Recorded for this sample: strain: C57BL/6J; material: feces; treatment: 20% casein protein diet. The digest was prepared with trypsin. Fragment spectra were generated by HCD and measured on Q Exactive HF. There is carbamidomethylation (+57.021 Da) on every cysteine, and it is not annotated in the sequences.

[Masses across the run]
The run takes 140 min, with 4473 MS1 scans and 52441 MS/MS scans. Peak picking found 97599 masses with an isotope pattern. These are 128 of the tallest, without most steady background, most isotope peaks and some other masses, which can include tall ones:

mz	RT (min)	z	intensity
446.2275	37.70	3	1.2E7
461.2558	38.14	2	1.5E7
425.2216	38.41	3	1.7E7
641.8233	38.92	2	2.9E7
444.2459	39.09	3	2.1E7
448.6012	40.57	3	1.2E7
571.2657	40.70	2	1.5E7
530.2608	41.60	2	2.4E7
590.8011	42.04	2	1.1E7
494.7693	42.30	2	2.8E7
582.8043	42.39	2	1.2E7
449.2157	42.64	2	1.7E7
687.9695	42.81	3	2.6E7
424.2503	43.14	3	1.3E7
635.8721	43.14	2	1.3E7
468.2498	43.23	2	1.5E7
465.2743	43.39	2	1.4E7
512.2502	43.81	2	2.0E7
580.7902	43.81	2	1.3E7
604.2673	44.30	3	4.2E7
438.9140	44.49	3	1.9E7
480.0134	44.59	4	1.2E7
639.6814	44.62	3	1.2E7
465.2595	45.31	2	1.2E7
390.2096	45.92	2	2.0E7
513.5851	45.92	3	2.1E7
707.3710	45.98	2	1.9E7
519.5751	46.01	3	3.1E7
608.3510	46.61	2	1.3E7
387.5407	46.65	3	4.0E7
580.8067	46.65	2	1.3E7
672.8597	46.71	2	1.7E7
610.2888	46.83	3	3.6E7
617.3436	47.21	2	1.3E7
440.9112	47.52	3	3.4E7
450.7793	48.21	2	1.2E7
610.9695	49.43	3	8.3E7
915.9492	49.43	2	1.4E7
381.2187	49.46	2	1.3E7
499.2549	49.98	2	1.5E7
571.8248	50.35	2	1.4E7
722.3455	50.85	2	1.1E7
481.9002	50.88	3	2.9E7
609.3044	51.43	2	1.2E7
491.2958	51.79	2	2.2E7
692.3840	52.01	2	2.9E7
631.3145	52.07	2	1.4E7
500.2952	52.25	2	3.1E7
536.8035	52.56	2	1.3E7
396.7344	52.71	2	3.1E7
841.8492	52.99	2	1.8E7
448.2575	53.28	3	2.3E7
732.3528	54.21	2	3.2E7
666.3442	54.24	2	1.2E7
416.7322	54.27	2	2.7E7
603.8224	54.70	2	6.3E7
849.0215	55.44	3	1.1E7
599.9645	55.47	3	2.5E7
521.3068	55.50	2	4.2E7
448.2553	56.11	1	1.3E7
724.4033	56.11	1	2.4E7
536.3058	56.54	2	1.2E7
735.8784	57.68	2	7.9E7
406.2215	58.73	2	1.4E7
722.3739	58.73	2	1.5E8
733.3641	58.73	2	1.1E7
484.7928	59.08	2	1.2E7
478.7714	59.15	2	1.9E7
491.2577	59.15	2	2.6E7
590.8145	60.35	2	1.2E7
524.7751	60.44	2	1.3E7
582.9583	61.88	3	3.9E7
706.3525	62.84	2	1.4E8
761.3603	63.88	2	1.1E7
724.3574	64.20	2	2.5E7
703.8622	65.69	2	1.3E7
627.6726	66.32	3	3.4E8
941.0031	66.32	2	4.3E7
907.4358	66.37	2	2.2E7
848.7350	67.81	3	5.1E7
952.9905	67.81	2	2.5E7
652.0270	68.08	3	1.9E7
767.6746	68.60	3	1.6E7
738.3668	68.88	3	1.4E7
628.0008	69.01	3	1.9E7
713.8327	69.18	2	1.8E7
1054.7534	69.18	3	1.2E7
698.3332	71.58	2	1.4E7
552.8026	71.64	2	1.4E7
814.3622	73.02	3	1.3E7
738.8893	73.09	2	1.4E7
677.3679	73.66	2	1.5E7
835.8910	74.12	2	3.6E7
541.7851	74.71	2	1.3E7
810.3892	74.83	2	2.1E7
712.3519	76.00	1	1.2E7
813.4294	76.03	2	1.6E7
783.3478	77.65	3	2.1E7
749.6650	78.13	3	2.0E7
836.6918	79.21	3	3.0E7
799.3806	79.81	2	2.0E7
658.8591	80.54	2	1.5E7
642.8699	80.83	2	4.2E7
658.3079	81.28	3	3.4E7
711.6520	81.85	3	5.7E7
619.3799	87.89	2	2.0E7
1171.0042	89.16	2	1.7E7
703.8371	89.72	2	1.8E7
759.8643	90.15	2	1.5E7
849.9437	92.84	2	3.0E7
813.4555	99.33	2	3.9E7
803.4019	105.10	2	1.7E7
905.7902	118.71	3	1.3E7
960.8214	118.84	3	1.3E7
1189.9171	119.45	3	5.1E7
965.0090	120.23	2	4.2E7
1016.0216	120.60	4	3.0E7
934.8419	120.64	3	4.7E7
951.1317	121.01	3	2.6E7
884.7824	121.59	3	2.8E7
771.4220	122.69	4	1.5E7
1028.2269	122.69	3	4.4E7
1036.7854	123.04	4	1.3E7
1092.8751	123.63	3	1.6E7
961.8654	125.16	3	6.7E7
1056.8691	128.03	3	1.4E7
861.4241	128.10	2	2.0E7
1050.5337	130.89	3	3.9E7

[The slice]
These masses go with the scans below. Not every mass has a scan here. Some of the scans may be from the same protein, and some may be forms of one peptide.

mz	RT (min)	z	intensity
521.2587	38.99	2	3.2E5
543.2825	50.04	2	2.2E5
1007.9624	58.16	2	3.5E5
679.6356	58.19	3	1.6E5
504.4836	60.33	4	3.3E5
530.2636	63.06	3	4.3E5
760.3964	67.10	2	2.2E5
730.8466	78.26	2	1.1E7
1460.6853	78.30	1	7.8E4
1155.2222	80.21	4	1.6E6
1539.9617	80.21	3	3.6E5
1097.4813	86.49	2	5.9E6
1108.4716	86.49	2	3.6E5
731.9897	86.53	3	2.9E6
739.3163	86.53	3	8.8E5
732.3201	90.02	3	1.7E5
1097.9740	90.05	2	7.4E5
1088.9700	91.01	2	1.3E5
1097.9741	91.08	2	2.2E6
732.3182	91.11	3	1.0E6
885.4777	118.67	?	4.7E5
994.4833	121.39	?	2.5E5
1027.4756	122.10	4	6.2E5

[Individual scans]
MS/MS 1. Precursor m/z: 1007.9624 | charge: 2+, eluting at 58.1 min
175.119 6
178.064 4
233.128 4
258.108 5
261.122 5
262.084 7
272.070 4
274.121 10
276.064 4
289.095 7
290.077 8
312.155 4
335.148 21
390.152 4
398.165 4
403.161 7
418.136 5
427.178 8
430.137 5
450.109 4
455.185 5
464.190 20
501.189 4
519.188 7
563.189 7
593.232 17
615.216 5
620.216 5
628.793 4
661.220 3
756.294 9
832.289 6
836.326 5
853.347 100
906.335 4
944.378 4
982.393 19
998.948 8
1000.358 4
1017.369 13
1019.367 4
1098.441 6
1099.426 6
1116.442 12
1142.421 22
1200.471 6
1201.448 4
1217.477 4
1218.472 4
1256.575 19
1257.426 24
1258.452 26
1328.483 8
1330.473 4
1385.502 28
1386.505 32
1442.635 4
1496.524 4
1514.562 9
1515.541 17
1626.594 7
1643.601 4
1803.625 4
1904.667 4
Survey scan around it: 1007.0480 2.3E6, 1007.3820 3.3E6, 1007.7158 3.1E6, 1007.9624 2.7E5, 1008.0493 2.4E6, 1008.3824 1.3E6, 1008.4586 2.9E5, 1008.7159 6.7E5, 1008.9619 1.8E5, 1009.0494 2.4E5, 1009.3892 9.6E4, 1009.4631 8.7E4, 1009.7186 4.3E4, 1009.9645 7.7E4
Fragment matches: 1256.575 = y10, 628.793 = y10++, 1442.635 = y12 +AD, 290.077 = b2 +EC, 427.178 = y3-NH3, 272.070 = b2-H2O, 262.084 = a2, 998.948 = precursor-H2O++
Suggested sequence: ECGILADPEGPFRECHK 0.60
From: Mucin-2 (Fcgbp, E9Q9C6, Mus musculus), if the peptide is right
Likely co-fragmented peptide: LCECGPDGQVTCQEGADCEPYEECR [z=3] - 175.119 = y1, 274.121 = b2, 335.148 = y2, 464.190 = y3, 593.232 = y4, 620.216 = b5, 756.294 = y5, 853.347 = y6, 982.393 = y7, 1116.442 = b10, 1142.421 = y8, 1328.483 = y10, 1385.502 = y11, 1514.562 = y12

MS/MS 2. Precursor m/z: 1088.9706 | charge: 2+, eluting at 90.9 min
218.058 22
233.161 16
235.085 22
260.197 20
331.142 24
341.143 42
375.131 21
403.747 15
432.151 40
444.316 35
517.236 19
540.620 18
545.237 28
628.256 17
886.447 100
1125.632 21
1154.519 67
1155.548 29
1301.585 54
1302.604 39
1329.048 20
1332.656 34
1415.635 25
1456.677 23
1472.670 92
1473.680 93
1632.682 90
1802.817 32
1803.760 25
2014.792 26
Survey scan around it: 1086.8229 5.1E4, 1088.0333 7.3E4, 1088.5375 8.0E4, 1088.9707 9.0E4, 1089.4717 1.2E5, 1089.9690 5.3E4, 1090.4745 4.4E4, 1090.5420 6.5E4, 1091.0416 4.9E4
Fragment matches: 260.197 = y2 +LK, 444.316 = y4 +LA, 886.447 = y8, 1154.519 = y11 +N[Ammonia-loss]GN, 1301.585 = y12 +F, 1415.635 = y13 +N, 1472.670 = y14 +G, 1632.682 = y15 +C, 1802.817 = y17 +GL, 375.131 = b3 +DVC, 432.151 = b4 +G, 545.237 = b5 +L, 218.058 = internal CG, 331.142 = internal CGL, 1473.680 = y14 isotope
Suggested sequence: DVCGLCGNFN[Ammonia-loss]GNPDDDLALK 0.35; DVCGLCGNFNGN[Ammonia-loss]PDDDLALK 0.35
From: Mucin-2 (Fcgbp, E9Q9C6, Mus musculus), if the peptide is right

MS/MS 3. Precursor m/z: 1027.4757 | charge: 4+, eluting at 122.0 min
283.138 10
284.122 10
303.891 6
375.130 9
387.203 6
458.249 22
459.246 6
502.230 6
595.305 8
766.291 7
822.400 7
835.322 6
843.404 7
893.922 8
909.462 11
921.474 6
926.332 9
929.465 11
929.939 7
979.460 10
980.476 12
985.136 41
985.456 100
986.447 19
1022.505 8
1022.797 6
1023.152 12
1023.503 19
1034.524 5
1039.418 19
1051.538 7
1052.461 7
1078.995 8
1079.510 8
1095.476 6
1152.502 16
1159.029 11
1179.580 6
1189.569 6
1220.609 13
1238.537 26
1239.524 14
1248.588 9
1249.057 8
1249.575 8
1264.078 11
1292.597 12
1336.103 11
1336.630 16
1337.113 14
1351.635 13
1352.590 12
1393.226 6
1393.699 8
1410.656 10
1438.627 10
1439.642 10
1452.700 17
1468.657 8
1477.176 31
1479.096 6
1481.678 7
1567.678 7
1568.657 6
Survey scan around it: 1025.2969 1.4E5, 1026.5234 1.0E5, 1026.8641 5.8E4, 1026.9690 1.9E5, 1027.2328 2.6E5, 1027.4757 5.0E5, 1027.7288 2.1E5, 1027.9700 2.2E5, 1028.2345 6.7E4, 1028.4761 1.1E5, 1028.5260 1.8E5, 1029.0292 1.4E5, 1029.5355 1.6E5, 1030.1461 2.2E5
Fragment matches: 458.249 = y3 +PWR, 595.305 = y4 +H, 909.462 = y8, 1051.538 = y10 +AA, 1179.580 = y11 +Q, 1410.656 = y13 +AC, 1481.678 = y14 +A, 893.922 = y17++ +AYA, 1078.995 = y21++, 1159.029 = y22++ +C, 1264.078 = y24++ +PL, 1292.597 = y25++ +G, 1336.103 = y26++ +S, 1477.176 = y29++ +PGQ, 985.136 = y29+++, 375.130 = b3 +DCV, 766.291 = b6 +YDL, 926.332 = b7 +C, 1039.418 = b8 +L, 1152.502 = b9 +L, 1249.575 = b10 +P, 1034.524 = y10-NH3, 1468.657 = y29-NH3++, 283.138 = internal PGQ, 387.203 = internal LCL, 502.230 = internal DLCL
Suggested sequence: DCVYDLCLLPGQSGPLCDALAAYAAACQAAGGTVHPWR selected as M+2 0.90
From: Mucin-2 (Fcgbp, E9Q9C6, Mus musculus)

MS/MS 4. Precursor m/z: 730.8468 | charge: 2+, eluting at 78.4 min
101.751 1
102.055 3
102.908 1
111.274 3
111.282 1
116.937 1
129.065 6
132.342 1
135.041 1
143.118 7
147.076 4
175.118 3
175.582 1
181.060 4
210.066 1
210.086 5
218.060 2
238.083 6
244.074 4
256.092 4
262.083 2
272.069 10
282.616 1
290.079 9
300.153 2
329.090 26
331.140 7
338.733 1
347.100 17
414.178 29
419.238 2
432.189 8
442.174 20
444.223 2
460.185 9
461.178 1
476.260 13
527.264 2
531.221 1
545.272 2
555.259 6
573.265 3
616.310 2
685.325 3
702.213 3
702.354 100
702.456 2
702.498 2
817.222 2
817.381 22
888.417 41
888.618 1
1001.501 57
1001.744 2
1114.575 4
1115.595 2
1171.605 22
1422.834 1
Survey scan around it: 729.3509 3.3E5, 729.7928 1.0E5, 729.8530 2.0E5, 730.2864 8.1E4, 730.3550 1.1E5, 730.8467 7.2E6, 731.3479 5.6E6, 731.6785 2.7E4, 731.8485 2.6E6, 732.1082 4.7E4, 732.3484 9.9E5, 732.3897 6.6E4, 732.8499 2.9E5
Fragment matches: 175.118 = y1 +R, 419.238 = y3 +PF, 476.260 = y4 +G, 702.354 = y6 +PE, 817.381 = y7 +D, 888.417 = y8 +A, 1001.501 = y9 +L, 1114.575 = y10 +I, 1171.605 = y11 +G, 290.079 = b2 +EC, 347.100 = b3 +G, 460.185 = b4 +I, 573.265 = b5 +L, 685.325 = y6-NH3, 272.069 = b2-H2O, 329.090 = b3-H2O, 442.174 = b4-H2O, 555.259 = b5-H2O, 102.055 = a1, 262.083 = a2, 432.189 = a4, 545.272 = a5, 218.060 = internal CG, 300.153 = internal LAD, 331.140 = internal CGI, 444.223 = internal CGIL
Suggested sequence: ECGILADPEGPFR 0.99
From: Mucin-2 (Fcgbp, E9Q9C6, Mus musculus)

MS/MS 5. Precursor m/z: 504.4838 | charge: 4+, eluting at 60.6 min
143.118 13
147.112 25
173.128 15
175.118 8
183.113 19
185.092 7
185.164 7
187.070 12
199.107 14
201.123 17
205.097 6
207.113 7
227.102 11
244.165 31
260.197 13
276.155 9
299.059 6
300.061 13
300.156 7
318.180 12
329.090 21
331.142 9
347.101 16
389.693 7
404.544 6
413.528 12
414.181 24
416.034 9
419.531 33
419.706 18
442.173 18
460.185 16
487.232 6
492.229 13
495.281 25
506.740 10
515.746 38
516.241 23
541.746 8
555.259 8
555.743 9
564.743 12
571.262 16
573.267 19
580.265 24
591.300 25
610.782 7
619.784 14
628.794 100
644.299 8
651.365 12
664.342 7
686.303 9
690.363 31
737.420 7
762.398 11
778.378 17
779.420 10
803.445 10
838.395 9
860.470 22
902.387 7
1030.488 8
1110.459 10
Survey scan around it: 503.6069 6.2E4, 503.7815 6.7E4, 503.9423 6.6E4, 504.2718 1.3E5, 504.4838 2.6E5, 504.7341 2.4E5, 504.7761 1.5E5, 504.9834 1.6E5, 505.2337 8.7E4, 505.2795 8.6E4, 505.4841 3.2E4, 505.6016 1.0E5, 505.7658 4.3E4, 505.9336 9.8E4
Compared with scan 4, the neutral mass is about 554.23 Da heavier. The peaks in common include scan 4's b3, b4 and b5. Moved by the same mass: scan 4's y4 to 1030.488 (y8 here).
Fragment matches: 147.112 = y1 +K, 487.232 = y7++, 1030.488 = y8 +G, 515.746 = y8++, 580.265 = y9++ +E, 628.794 = y10++ +P, 419.531 = y10+++, 686.303 = y11++ +D, 347.101 = b3 +ECG, 460.185 = b4 +I, 573.267 = b5 +L, 644.299 = b6 +A, 506.740 = y8-H2O++, 571.262 = y9-H2O++, 619.784 = y10-H2O++, 329.090 = b3-H2O, 442.173 = b4-H2O, 555.259 = b5-H2O, 187.070 = internal AD, 199.107 = internal PE-CO, 227.102 = internal PE, 300.156 = internal LAD, 331.142 = internal CGI
Suggested sequence: ECGILADPEGPFRECHK 0.99
From: Mucin-2 (Fcgbp, E9Q9C6, Mus musculus)

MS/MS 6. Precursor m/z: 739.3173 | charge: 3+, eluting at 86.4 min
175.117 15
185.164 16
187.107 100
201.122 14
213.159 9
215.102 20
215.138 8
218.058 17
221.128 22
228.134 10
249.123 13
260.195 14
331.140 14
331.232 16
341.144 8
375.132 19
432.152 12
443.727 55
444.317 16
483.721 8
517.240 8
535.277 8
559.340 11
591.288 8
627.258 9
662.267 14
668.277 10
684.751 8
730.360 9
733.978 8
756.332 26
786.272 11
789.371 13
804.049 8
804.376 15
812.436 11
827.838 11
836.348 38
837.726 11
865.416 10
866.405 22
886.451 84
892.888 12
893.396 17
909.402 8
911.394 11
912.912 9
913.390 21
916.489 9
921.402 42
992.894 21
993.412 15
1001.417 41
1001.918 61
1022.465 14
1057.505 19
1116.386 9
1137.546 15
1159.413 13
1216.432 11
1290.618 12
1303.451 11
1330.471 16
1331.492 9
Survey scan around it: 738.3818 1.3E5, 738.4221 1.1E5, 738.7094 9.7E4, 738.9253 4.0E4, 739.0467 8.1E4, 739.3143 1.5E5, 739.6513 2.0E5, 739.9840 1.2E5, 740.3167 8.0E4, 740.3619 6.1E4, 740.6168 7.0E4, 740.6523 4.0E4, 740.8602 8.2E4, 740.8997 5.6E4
Fragment matches: none made
Suggested sequence: unidentified

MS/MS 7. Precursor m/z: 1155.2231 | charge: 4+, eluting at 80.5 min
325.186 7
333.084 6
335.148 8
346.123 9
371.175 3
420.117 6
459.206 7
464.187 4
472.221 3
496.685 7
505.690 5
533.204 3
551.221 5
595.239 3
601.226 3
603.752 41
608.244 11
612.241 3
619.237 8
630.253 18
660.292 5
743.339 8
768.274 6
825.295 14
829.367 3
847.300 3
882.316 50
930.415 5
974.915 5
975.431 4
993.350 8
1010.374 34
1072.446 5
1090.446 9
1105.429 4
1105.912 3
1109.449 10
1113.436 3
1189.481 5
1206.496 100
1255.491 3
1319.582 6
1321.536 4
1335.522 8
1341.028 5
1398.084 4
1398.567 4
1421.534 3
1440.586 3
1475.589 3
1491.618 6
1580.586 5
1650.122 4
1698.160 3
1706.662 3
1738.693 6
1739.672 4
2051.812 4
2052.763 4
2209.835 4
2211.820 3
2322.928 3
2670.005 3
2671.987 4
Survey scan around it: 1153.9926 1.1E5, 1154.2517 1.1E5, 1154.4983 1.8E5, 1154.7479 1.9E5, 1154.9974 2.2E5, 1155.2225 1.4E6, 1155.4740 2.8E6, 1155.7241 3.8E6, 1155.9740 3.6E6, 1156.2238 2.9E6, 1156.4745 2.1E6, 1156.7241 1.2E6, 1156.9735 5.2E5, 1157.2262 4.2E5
Fragment matches: 335.148 = y2 +CR, 464.187 = y3 +E, 551.221 = y4 +S, 608.244 = y5 +G, 768.274 = y6 +C, 825.295 = y7 +G, 882.316 = y8 +G, 1010.374 = y9 +Q, 505.690 = y9++, 1109.449 = y10 +V, 1206.496 = y11 +P, 603.752 = y11++, 1319.582 = y12 +L, 660.292 = y12++, 1491.618 = y14 +GD, 1738.693 = y16 +SC, 974.915 = y18++ +PL, 346.123 = b3 +SEE, 459.206 = b4 +L, 619.237 = b5 +C, 829.367 = b7 +PL, 930.415 = b8 +T, 1090.446 = b9 +C, 1255.491 = b21++, 2670.005 = b22 +C, 1335.522 = b22++, 1440.586 = b24++ +PL, 993.350 = y9-NH3, 496.685 = y9-H2O++, 595.239 = y11-NH3++, 601.226 = b5-H2O, 1072.446 = b9-H2O, 1475.589 = b25-NH3++, 1698.160 = b29-NH3++, 325.186 = internal PVQ, 333.084 = internal CGD, 371.175 = internal LCP, 420.117 = internal SCGD, 472.221 = internal CPLT, 630.253 = internal PLSCGD
Suggested sequence: SEELCPLTCPPNSHYEQCSYGCPLSCGDLPVQGGCGSECR 0.99
From: Mucin-2 (Fcgbp, E9Q9C6, Mus musculus)

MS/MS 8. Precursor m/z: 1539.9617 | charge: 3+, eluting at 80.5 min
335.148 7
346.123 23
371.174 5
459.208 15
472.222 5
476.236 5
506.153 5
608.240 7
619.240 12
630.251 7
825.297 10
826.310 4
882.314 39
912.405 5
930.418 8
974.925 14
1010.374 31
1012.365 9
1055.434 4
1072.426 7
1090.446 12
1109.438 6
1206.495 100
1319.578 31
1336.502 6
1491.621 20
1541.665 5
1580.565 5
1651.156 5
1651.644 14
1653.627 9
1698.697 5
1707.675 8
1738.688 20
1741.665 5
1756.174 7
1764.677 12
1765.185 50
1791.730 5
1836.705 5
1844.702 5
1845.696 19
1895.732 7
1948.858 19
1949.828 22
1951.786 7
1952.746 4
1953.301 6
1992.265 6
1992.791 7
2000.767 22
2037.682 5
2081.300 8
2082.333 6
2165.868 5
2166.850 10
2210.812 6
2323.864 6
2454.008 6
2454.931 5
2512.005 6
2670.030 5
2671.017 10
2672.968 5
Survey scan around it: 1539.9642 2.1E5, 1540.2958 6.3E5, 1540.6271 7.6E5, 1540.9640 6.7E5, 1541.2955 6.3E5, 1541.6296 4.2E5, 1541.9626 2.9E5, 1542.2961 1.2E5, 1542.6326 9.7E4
The same neutral mass as scan 7, in a different charge state and at about the same time. Shared peaks include that scan's y8, y9, y10, y11, y12, y14, y16 and y18++.
Fragment matches: 335.148 = y2 +CR, 608.240 = y5 +GSE, 825.297 = y7 +GC, 882.314 = y8 +G, 1010.374 = y9 +Q, 1109.438 = y10 +V, 1206.495 = y11 +P, 1319.578 = y12 +L, 1491.621 = y14 +GD, 1651.644 = y15 +C, 1738.688 = y16 +S, 974.925 = y18++ +PL, 2165.868 = y20 +GC, 1764.677 = y31++, 1844.702 = y32++ +C, 1951.786 = y34++ +LT, 346.123 = b3 +SEE, 459.208 = b4 +L, 619.240 = b5 +C, 930.418 = b8 +PLT, 1090.446 = b9 +C, 2670.030 = b22, 1707.675 = y30-NH3++, 1756.174 = y31-NH3++, 912.405 = b8-H2O, 1072.426 = b9-H2O, 371.174 = internal LCP, 472.222 = internal CPLT, 630.251 = internal PLSCGD, 2671.017 = b22 isotope
Suggested sequence: SEELCPLTCPPNSHYEQCSYGCPLSCGDLPVQGGCGSECR 0.90
From: Mucin-2 (Fcgbp, E9Q9C6, Mus musculus)

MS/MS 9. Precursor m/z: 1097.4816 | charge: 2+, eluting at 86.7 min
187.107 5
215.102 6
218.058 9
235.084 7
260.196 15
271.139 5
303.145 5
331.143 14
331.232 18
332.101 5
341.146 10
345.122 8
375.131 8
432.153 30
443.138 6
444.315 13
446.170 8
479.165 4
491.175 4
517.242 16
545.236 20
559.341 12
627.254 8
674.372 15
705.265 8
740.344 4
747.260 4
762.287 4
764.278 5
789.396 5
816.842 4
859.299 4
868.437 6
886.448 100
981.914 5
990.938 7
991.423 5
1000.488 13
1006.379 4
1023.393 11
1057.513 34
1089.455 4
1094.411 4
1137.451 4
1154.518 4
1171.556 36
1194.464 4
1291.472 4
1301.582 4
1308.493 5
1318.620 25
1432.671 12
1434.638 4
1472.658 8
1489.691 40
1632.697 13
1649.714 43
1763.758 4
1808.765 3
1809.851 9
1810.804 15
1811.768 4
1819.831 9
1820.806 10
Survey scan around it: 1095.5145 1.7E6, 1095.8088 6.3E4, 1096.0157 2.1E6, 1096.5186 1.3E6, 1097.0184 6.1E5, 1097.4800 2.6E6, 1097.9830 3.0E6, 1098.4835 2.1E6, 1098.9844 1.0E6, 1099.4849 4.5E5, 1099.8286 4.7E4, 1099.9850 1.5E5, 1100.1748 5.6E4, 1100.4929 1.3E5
Fragment matches: 260.196 = y2 +LK, 331.232 = y3 +A, 444.315 = y4 +L, 559.341 = y5 +D, 674.372 = y6 +D, 789.396 = y7 +D, 886.448 = y8 +P, 1000.488 = y9 +N, 1057.513 = y10 +G, 1171.556 = y11 +N, 1318.620 = y12 +F, 1432.671 = y13 +N, 1489.691 = y14 +G, 1649.714 = y15 +C, 1819.831 = y17 +GL, 215.102 = b2 +DV, 375.131 = b3 +C, 432.153 = b4 +G, 545.236 = b5 +L, 705.265 = b6 +C, 762.287 = b7 +G, 1023.393 = b9 +NF, 1137.451 = b10 +N, 1194.464 = b11 +G, 1308.493 = b12 +N, 868.437 = y8-H2O, 1154.518 = y11-NH3, 1301.582 = y12-NH3, 1472.658 = y14-NH3, 1632.697 = y15-NH3, 816.842 = y15-NH3++, 981.914 = y18-NH3++, 859.299 = b8-NH3, 1006.379 = b9-NH3, 1291.472 = b12-NH3, 187.107 = a2, 517.242 = a5, 218.058 = internal CG, 331.143 = internal CGL, 332.101 = internal CGN, 443.138 = internal PDDD, 491.175 = internal CGLC
Suggested sequence: DVCGLCGNFNGNPDDDLALK 0.99
From: Mucin-2 (Fcgbp, E9Q9C6, Mus musculus)

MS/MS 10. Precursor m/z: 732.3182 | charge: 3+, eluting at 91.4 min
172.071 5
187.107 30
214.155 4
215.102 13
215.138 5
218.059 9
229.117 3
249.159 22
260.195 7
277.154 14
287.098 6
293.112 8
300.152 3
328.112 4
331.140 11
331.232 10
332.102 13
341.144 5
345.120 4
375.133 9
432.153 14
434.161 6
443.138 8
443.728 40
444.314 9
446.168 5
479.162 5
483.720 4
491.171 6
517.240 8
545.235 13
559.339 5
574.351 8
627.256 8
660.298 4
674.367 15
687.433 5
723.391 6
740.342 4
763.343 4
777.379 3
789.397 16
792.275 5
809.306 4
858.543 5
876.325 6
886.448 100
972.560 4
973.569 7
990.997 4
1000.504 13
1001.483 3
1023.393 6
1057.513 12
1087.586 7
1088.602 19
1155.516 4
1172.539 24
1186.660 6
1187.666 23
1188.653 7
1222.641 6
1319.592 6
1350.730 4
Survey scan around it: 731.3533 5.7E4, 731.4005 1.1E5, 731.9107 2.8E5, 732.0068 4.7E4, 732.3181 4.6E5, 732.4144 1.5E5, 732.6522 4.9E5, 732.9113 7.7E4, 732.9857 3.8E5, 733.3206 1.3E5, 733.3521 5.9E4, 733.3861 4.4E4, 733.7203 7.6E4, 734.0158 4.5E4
Relative to scan 9, this peptide measures about 0.98 Da heavier. Shared peaks include scan 9's y3, y4, y5, y6, y7, y8, y9 and y10. Moved by the same mass: scan 9's y11 to 1172.539, y12 to 1319.592.
Fragment matches: 260.195 = y2 +LK, 331.232 = y3 +A, 444.314 = y4 +L, 559.339 = y5 +D, 674.367 = y6 +D, 789.397 = y7 +D, 886.448 = y8 +P, 443.728 = y8++, 1000.504 = y9 +N, 1057.513 = y10 +G, 1172.539 = y11 +N[Deamidated], 1319.592 = y12 +F, 660.298 = y12++, 215.102 = b2 +DV, 375.133 = b3 +C, 432.153 = b4 +G, 545.235 = b5 +L, 876.325 = b8 +CGN, 1023.393 = b9 +F, 1155.516 = y11-NH3, 187.107 = a2, 517.240 = a5, 172.071 = internal GN, 218.059 = internal CG, 229.117 = internal DL, 287.098 = internal N[Deamidated]GN, 300.152 = internal DLA, 328.112 = internal PDD, 331.140 = internal CGL, 332.102 = internal CGN, 443.138 = internal PDDD, 491.171 = internal CGLC, 627.256 = internal PDDDLA
Suggested sequence: DVCGLCGNFN[Deamidated]GNPDDDLALK 0.95
From: Mucin-2 (Fcgbp, E9Q9C6, Mus musculus)

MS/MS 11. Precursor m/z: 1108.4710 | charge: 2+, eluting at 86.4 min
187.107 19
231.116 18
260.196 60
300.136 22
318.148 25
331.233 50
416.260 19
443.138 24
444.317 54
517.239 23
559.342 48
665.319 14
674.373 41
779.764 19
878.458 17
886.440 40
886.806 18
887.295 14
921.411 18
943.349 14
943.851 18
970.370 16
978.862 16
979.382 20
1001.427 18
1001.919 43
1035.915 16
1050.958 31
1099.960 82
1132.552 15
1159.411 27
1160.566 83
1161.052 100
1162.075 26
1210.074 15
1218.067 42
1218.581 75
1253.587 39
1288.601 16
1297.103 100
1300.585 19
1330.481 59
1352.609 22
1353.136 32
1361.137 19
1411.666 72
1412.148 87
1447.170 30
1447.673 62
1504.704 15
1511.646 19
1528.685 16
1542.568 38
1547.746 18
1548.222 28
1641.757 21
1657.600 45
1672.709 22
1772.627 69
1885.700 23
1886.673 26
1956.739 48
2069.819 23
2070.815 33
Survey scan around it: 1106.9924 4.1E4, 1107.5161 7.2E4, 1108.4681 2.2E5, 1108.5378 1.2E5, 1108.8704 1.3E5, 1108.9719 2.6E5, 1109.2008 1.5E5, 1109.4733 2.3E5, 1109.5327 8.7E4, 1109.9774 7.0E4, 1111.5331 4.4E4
Fragment matches: none made
Suggested sequence: none found

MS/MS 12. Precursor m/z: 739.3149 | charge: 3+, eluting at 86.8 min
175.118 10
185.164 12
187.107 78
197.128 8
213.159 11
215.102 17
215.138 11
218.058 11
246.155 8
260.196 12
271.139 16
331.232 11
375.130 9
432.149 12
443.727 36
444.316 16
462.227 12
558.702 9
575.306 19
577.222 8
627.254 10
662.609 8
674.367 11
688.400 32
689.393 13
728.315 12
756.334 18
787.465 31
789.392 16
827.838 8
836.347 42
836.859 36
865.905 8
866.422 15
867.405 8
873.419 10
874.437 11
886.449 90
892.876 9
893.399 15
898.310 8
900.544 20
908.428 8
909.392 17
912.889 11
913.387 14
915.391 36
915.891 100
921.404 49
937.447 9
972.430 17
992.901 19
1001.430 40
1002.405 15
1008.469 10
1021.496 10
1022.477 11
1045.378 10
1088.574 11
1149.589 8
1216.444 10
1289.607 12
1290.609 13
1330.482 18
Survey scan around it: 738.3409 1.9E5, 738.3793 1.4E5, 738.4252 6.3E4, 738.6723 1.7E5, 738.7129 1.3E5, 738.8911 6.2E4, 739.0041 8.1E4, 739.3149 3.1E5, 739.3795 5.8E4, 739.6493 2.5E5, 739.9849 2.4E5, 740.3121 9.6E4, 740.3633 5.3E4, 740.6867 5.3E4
Fragment matches: none made
Suggested sequence: no confident match

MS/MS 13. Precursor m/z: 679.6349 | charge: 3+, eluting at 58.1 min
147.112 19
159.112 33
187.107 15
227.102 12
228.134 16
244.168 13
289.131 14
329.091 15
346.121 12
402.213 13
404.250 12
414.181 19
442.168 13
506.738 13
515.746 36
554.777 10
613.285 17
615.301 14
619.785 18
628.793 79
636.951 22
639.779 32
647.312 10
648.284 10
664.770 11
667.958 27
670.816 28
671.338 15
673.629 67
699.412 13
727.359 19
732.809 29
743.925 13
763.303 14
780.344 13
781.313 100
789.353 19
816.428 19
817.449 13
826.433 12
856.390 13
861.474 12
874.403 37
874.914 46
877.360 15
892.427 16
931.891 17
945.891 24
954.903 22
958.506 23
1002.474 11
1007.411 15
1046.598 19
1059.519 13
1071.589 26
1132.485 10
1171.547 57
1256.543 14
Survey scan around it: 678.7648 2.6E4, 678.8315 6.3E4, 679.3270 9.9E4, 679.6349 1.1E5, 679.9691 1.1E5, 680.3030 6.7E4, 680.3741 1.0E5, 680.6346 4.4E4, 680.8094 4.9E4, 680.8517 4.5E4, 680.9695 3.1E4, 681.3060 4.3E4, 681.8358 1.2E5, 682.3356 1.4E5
Fragment matches: 147.112 = y1 +K, 515.746 = y8++, 628.793 = y10++ +PE, 732.809 = y12++ +AD[Cation:Na], 789.353 = y13++ +L, 874.403 = y15++ +GI, 781.313 = b7, 1007.411 = b9 +PE, 877.360 = b15++, 945.891 = b16++ +H, 506.738 = y8-H2O++, 619.785 = y10-H2O++, 780.344 = y13-H2O++, 329.091 = b3-H2O, 442.168 = b4-H2O, 763.303 = b7-H2O, 673.629 = precursor-H2O+++, 227.102 = internal PE
Suggested sequence: ECGILADPEGPFRECHK plus a sodium ion in place of a proton (+21.982 Da), site not determined 0.40
From: Mucin-2 (Fcgbp, E9Q9C6, Mus musculus), if the peptide is right

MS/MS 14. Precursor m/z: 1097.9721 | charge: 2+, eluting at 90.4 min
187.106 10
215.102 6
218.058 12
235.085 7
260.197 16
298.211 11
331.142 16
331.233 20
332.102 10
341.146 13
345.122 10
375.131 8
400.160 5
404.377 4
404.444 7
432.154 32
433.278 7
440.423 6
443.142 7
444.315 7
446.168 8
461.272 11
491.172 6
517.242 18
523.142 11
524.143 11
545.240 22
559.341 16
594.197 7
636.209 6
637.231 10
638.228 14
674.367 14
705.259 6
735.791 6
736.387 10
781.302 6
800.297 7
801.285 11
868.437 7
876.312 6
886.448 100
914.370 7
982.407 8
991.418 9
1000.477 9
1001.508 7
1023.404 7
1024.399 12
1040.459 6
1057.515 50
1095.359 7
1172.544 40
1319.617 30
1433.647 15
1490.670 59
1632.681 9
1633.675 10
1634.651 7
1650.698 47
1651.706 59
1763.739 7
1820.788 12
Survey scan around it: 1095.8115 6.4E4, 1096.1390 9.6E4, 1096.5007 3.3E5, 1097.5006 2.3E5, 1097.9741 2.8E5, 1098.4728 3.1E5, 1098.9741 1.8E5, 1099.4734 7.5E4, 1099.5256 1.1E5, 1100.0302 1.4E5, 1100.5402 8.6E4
The same neutral mass as scan 10, in a different charge state. The peaks in common include that scan's y3, y4, y5, y6, y8, y10, y11 and y12.
Fragment matches: 260.197 = y2 +LK, 331.233 = y3 +A, 444.315 = y4 +L, 559.341 = y5 +D, 674.367 = y6 +D, 886.448 = y8 +PD, 1000.477 = y9 +N, 1057.515 = y10 +G, 1172.544 = y11 +N[Deamidated], 1319.617 = y12 +F, 1433.647 = y13 +N, 1490.670 = y14 +G, 1650.698 = y15 +C, 1820.788 = y17 +GL, 1040.459 = y19++ +VC, 215.102 = b2 +DV, 375.131 = b3 +C, 432.154 = b4 +G, 545.240 = b5 +L, 705.259 = b6 +C, 1023.404 = b9 +GNF, 868.437 = y8-H2O, 1632.681 = y15-H2O, 1633.675 = y15-NH3, 982.407 = y18-NH3++, 187.106 = a2, 517.242 = a5, 218.058 = internal CG, 298.211 = internal LAL, 331.142 = internal CGL, 332.102 = internal CGN, 443.142 = internal PDDD, 491.172 = internal CGLC, 1651.706 = y15 isotope
Suggested sequence: DVCGLCGNFN[Deamidated]GNPDDDLALK 0.99
From: Mucin-2 (Fcgbp, E9Q9C6, Mus musculus)

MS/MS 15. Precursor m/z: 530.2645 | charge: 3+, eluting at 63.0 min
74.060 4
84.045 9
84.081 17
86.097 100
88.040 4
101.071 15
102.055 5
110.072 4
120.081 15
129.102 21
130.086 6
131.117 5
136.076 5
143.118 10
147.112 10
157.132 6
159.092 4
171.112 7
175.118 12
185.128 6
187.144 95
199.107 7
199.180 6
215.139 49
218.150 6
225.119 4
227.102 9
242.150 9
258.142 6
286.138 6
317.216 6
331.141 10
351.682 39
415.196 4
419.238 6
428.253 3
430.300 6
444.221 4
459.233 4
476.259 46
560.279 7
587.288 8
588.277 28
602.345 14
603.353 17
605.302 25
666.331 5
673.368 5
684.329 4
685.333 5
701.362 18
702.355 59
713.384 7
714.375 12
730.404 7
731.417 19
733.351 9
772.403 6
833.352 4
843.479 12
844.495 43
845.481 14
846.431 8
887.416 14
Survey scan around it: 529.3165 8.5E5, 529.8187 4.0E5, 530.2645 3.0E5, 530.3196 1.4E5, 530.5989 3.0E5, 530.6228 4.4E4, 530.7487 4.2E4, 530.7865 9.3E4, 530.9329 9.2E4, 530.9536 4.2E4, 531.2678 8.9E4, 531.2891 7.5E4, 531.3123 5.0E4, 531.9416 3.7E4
Compared with scan 4, the neutral mass is about 128.09 Da heavier. Shared peaks include that scan's y1, y3, y4 and y6. Moved by the same mass: that scan's b4 to 588.277 (b5 here), b5 to 701.362 (b6 here).
Fragment matches: 175.118 = y1 +R, 419.238 = y3 +PF, 476.259 = y4 +G, 605.302 = y5 +E, 702.355 = y6 +P, 351.682 = y6++, 666.331 = y12++, 258.142 = b2 +KE, 588.277 = b5 +CGI, 701.362 = b6 +L, 772.403 = b7 +A, 887.416 = b8 +D, 444.221 = b8++, 459.233 = y4-NH3, 587.288 = y5-H2O, 685.333 = y6-NH3, 684.329 = b6-NH3, 673.368 = a6, 143.118 = internal GI-CO, 157.132 = internal LA-CO, 171.112 = internal GI, 185.128 = internal LA, 199.107 = internal PE-CO, 227.102 = internal PE, 331.141 = internal CGI, 84.045 = E-H2O immonium, 84.081 = K-NH3 immonium, 86.097 = L/I immonium, 88.040 = D immonium, 102.055 = E immonium, 120.081 = F immonium
Suggested sequence: KECGILADPEGPFR 0.99
From: Mucin-2 (Fcgbp, E9Q9C6, Mus musculus)

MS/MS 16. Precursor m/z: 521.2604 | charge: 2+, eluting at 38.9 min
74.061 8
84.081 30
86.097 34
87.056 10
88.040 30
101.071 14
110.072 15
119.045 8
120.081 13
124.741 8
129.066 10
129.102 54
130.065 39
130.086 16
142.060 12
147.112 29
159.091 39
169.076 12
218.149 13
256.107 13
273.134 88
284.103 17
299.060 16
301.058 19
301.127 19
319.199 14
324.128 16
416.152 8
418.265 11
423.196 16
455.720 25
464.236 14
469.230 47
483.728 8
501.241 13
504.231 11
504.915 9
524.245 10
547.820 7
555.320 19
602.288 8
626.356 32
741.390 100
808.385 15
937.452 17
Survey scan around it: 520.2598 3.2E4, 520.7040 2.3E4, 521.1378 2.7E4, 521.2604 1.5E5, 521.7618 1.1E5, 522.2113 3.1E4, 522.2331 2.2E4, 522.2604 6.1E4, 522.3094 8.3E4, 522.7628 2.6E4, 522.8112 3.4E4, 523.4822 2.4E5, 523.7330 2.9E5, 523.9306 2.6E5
Fragment matches: 147.112 = y1 +K, 218.149 = y2 +A, 319.199 = y3 +T, 418.265 = y4 +V, 555.320 = y5 +H, 626.356 = y6 +A, 741.390 = y7 +D, 464.236 = y8++ +W, 301.127 = b2 +NW, 416.152 = b3 +D, 129.102 = y1-H2O, 130.086 = y1-NH3, 455.720 = y8-NH3++, 284.103 = b2-NH3, 87.056 = a1, 273.134 = a2, 324.128 = internal DAH, 423.196 = internal DAHV, 74.061 = T immonium, 84.081 = K-NH3 immonium, 88.040 = D immonium, 110.072 = H immonium, 159.091 = W immonium
Suggested sequence: NWDAHVTAK 0.99
From: Mucin-2 (Fcgbp, E9Q9C6, Mus musculus)

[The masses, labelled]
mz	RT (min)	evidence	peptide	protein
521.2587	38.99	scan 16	NWDAHVTAK	Fcgbp
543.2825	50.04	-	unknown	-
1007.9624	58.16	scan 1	ECGILADPEGPFRECHK (uncertain)	Fcgbp, if the peptide is right
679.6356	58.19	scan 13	ECGILADPEGPFRECHK and a sodium ion in place of a proton (+21.982 Da), position not fixed by the fragments (only a guess)	Fcgbp, if the peptide is right
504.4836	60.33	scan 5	ECGILADPEGPFRECHK	Fcgbp
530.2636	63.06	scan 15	KECGILADPEGPFR	Fcgbp
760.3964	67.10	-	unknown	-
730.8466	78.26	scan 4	ECGILADPEGPFR	Fcgbp
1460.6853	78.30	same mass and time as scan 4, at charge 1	ECGILADPEGPFR	Fcgbp
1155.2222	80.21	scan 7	SEELCPLTCPPNSHYEQCSYGCPLSCGDLPVQGGCGSECR	Fcgbp
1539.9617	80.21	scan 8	SEELCPLTCPPNSHYEQCSYGCPLSCGDLPVQGGCGSECR	Fcgbp
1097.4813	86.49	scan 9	DVCGLCGNFNGNPDDDLALK	Fcgbp
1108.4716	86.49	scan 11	unknown	-
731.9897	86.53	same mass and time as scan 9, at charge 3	DVCGLCGNFNGNPDDDLALK	Fcgbp
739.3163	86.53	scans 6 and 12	unknown	-
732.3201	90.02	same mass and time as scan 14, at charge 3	DVCGLCGNFN[Deamidated]GNPDDDLALK	Fcgbp
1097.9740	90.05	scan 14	DVCGLCGNFN[Deamidated]GNPDDDLALK	Fcgbp
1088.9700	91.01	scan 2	DVCGLCGNFN[Ammonia-loss]GNPDDDLALK (only a guess)	Fcgbp, if the peptide is right
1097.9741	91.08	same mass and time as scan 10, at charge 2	DVCGLCGNFN[Deamidated]GNPDDDLALK	Fcgbp
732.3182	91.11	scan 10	DVCGLCGNFN[Deamidated]GNPDDDLALK	Fcgbp
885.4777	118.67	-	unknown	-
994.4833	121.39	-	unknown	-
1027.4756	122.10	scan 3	DCVYDLCLLPGQSGPLCDALAAYAAACQAAGGTVHPWR selected as M+2	Fcgbp

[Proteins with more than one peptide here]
- Scans 3, 4, 5, 7, 8, 9, 10, 14, 15 and 16: 7 peptides of Mucin-2 (Fcgbp, E9Q9C6, Mus musculus). These scans cover residues 566-574, 582-601, 647-664 and 674-751 of its 2583 residues. Scans 1, 2 and 13 may belong here too.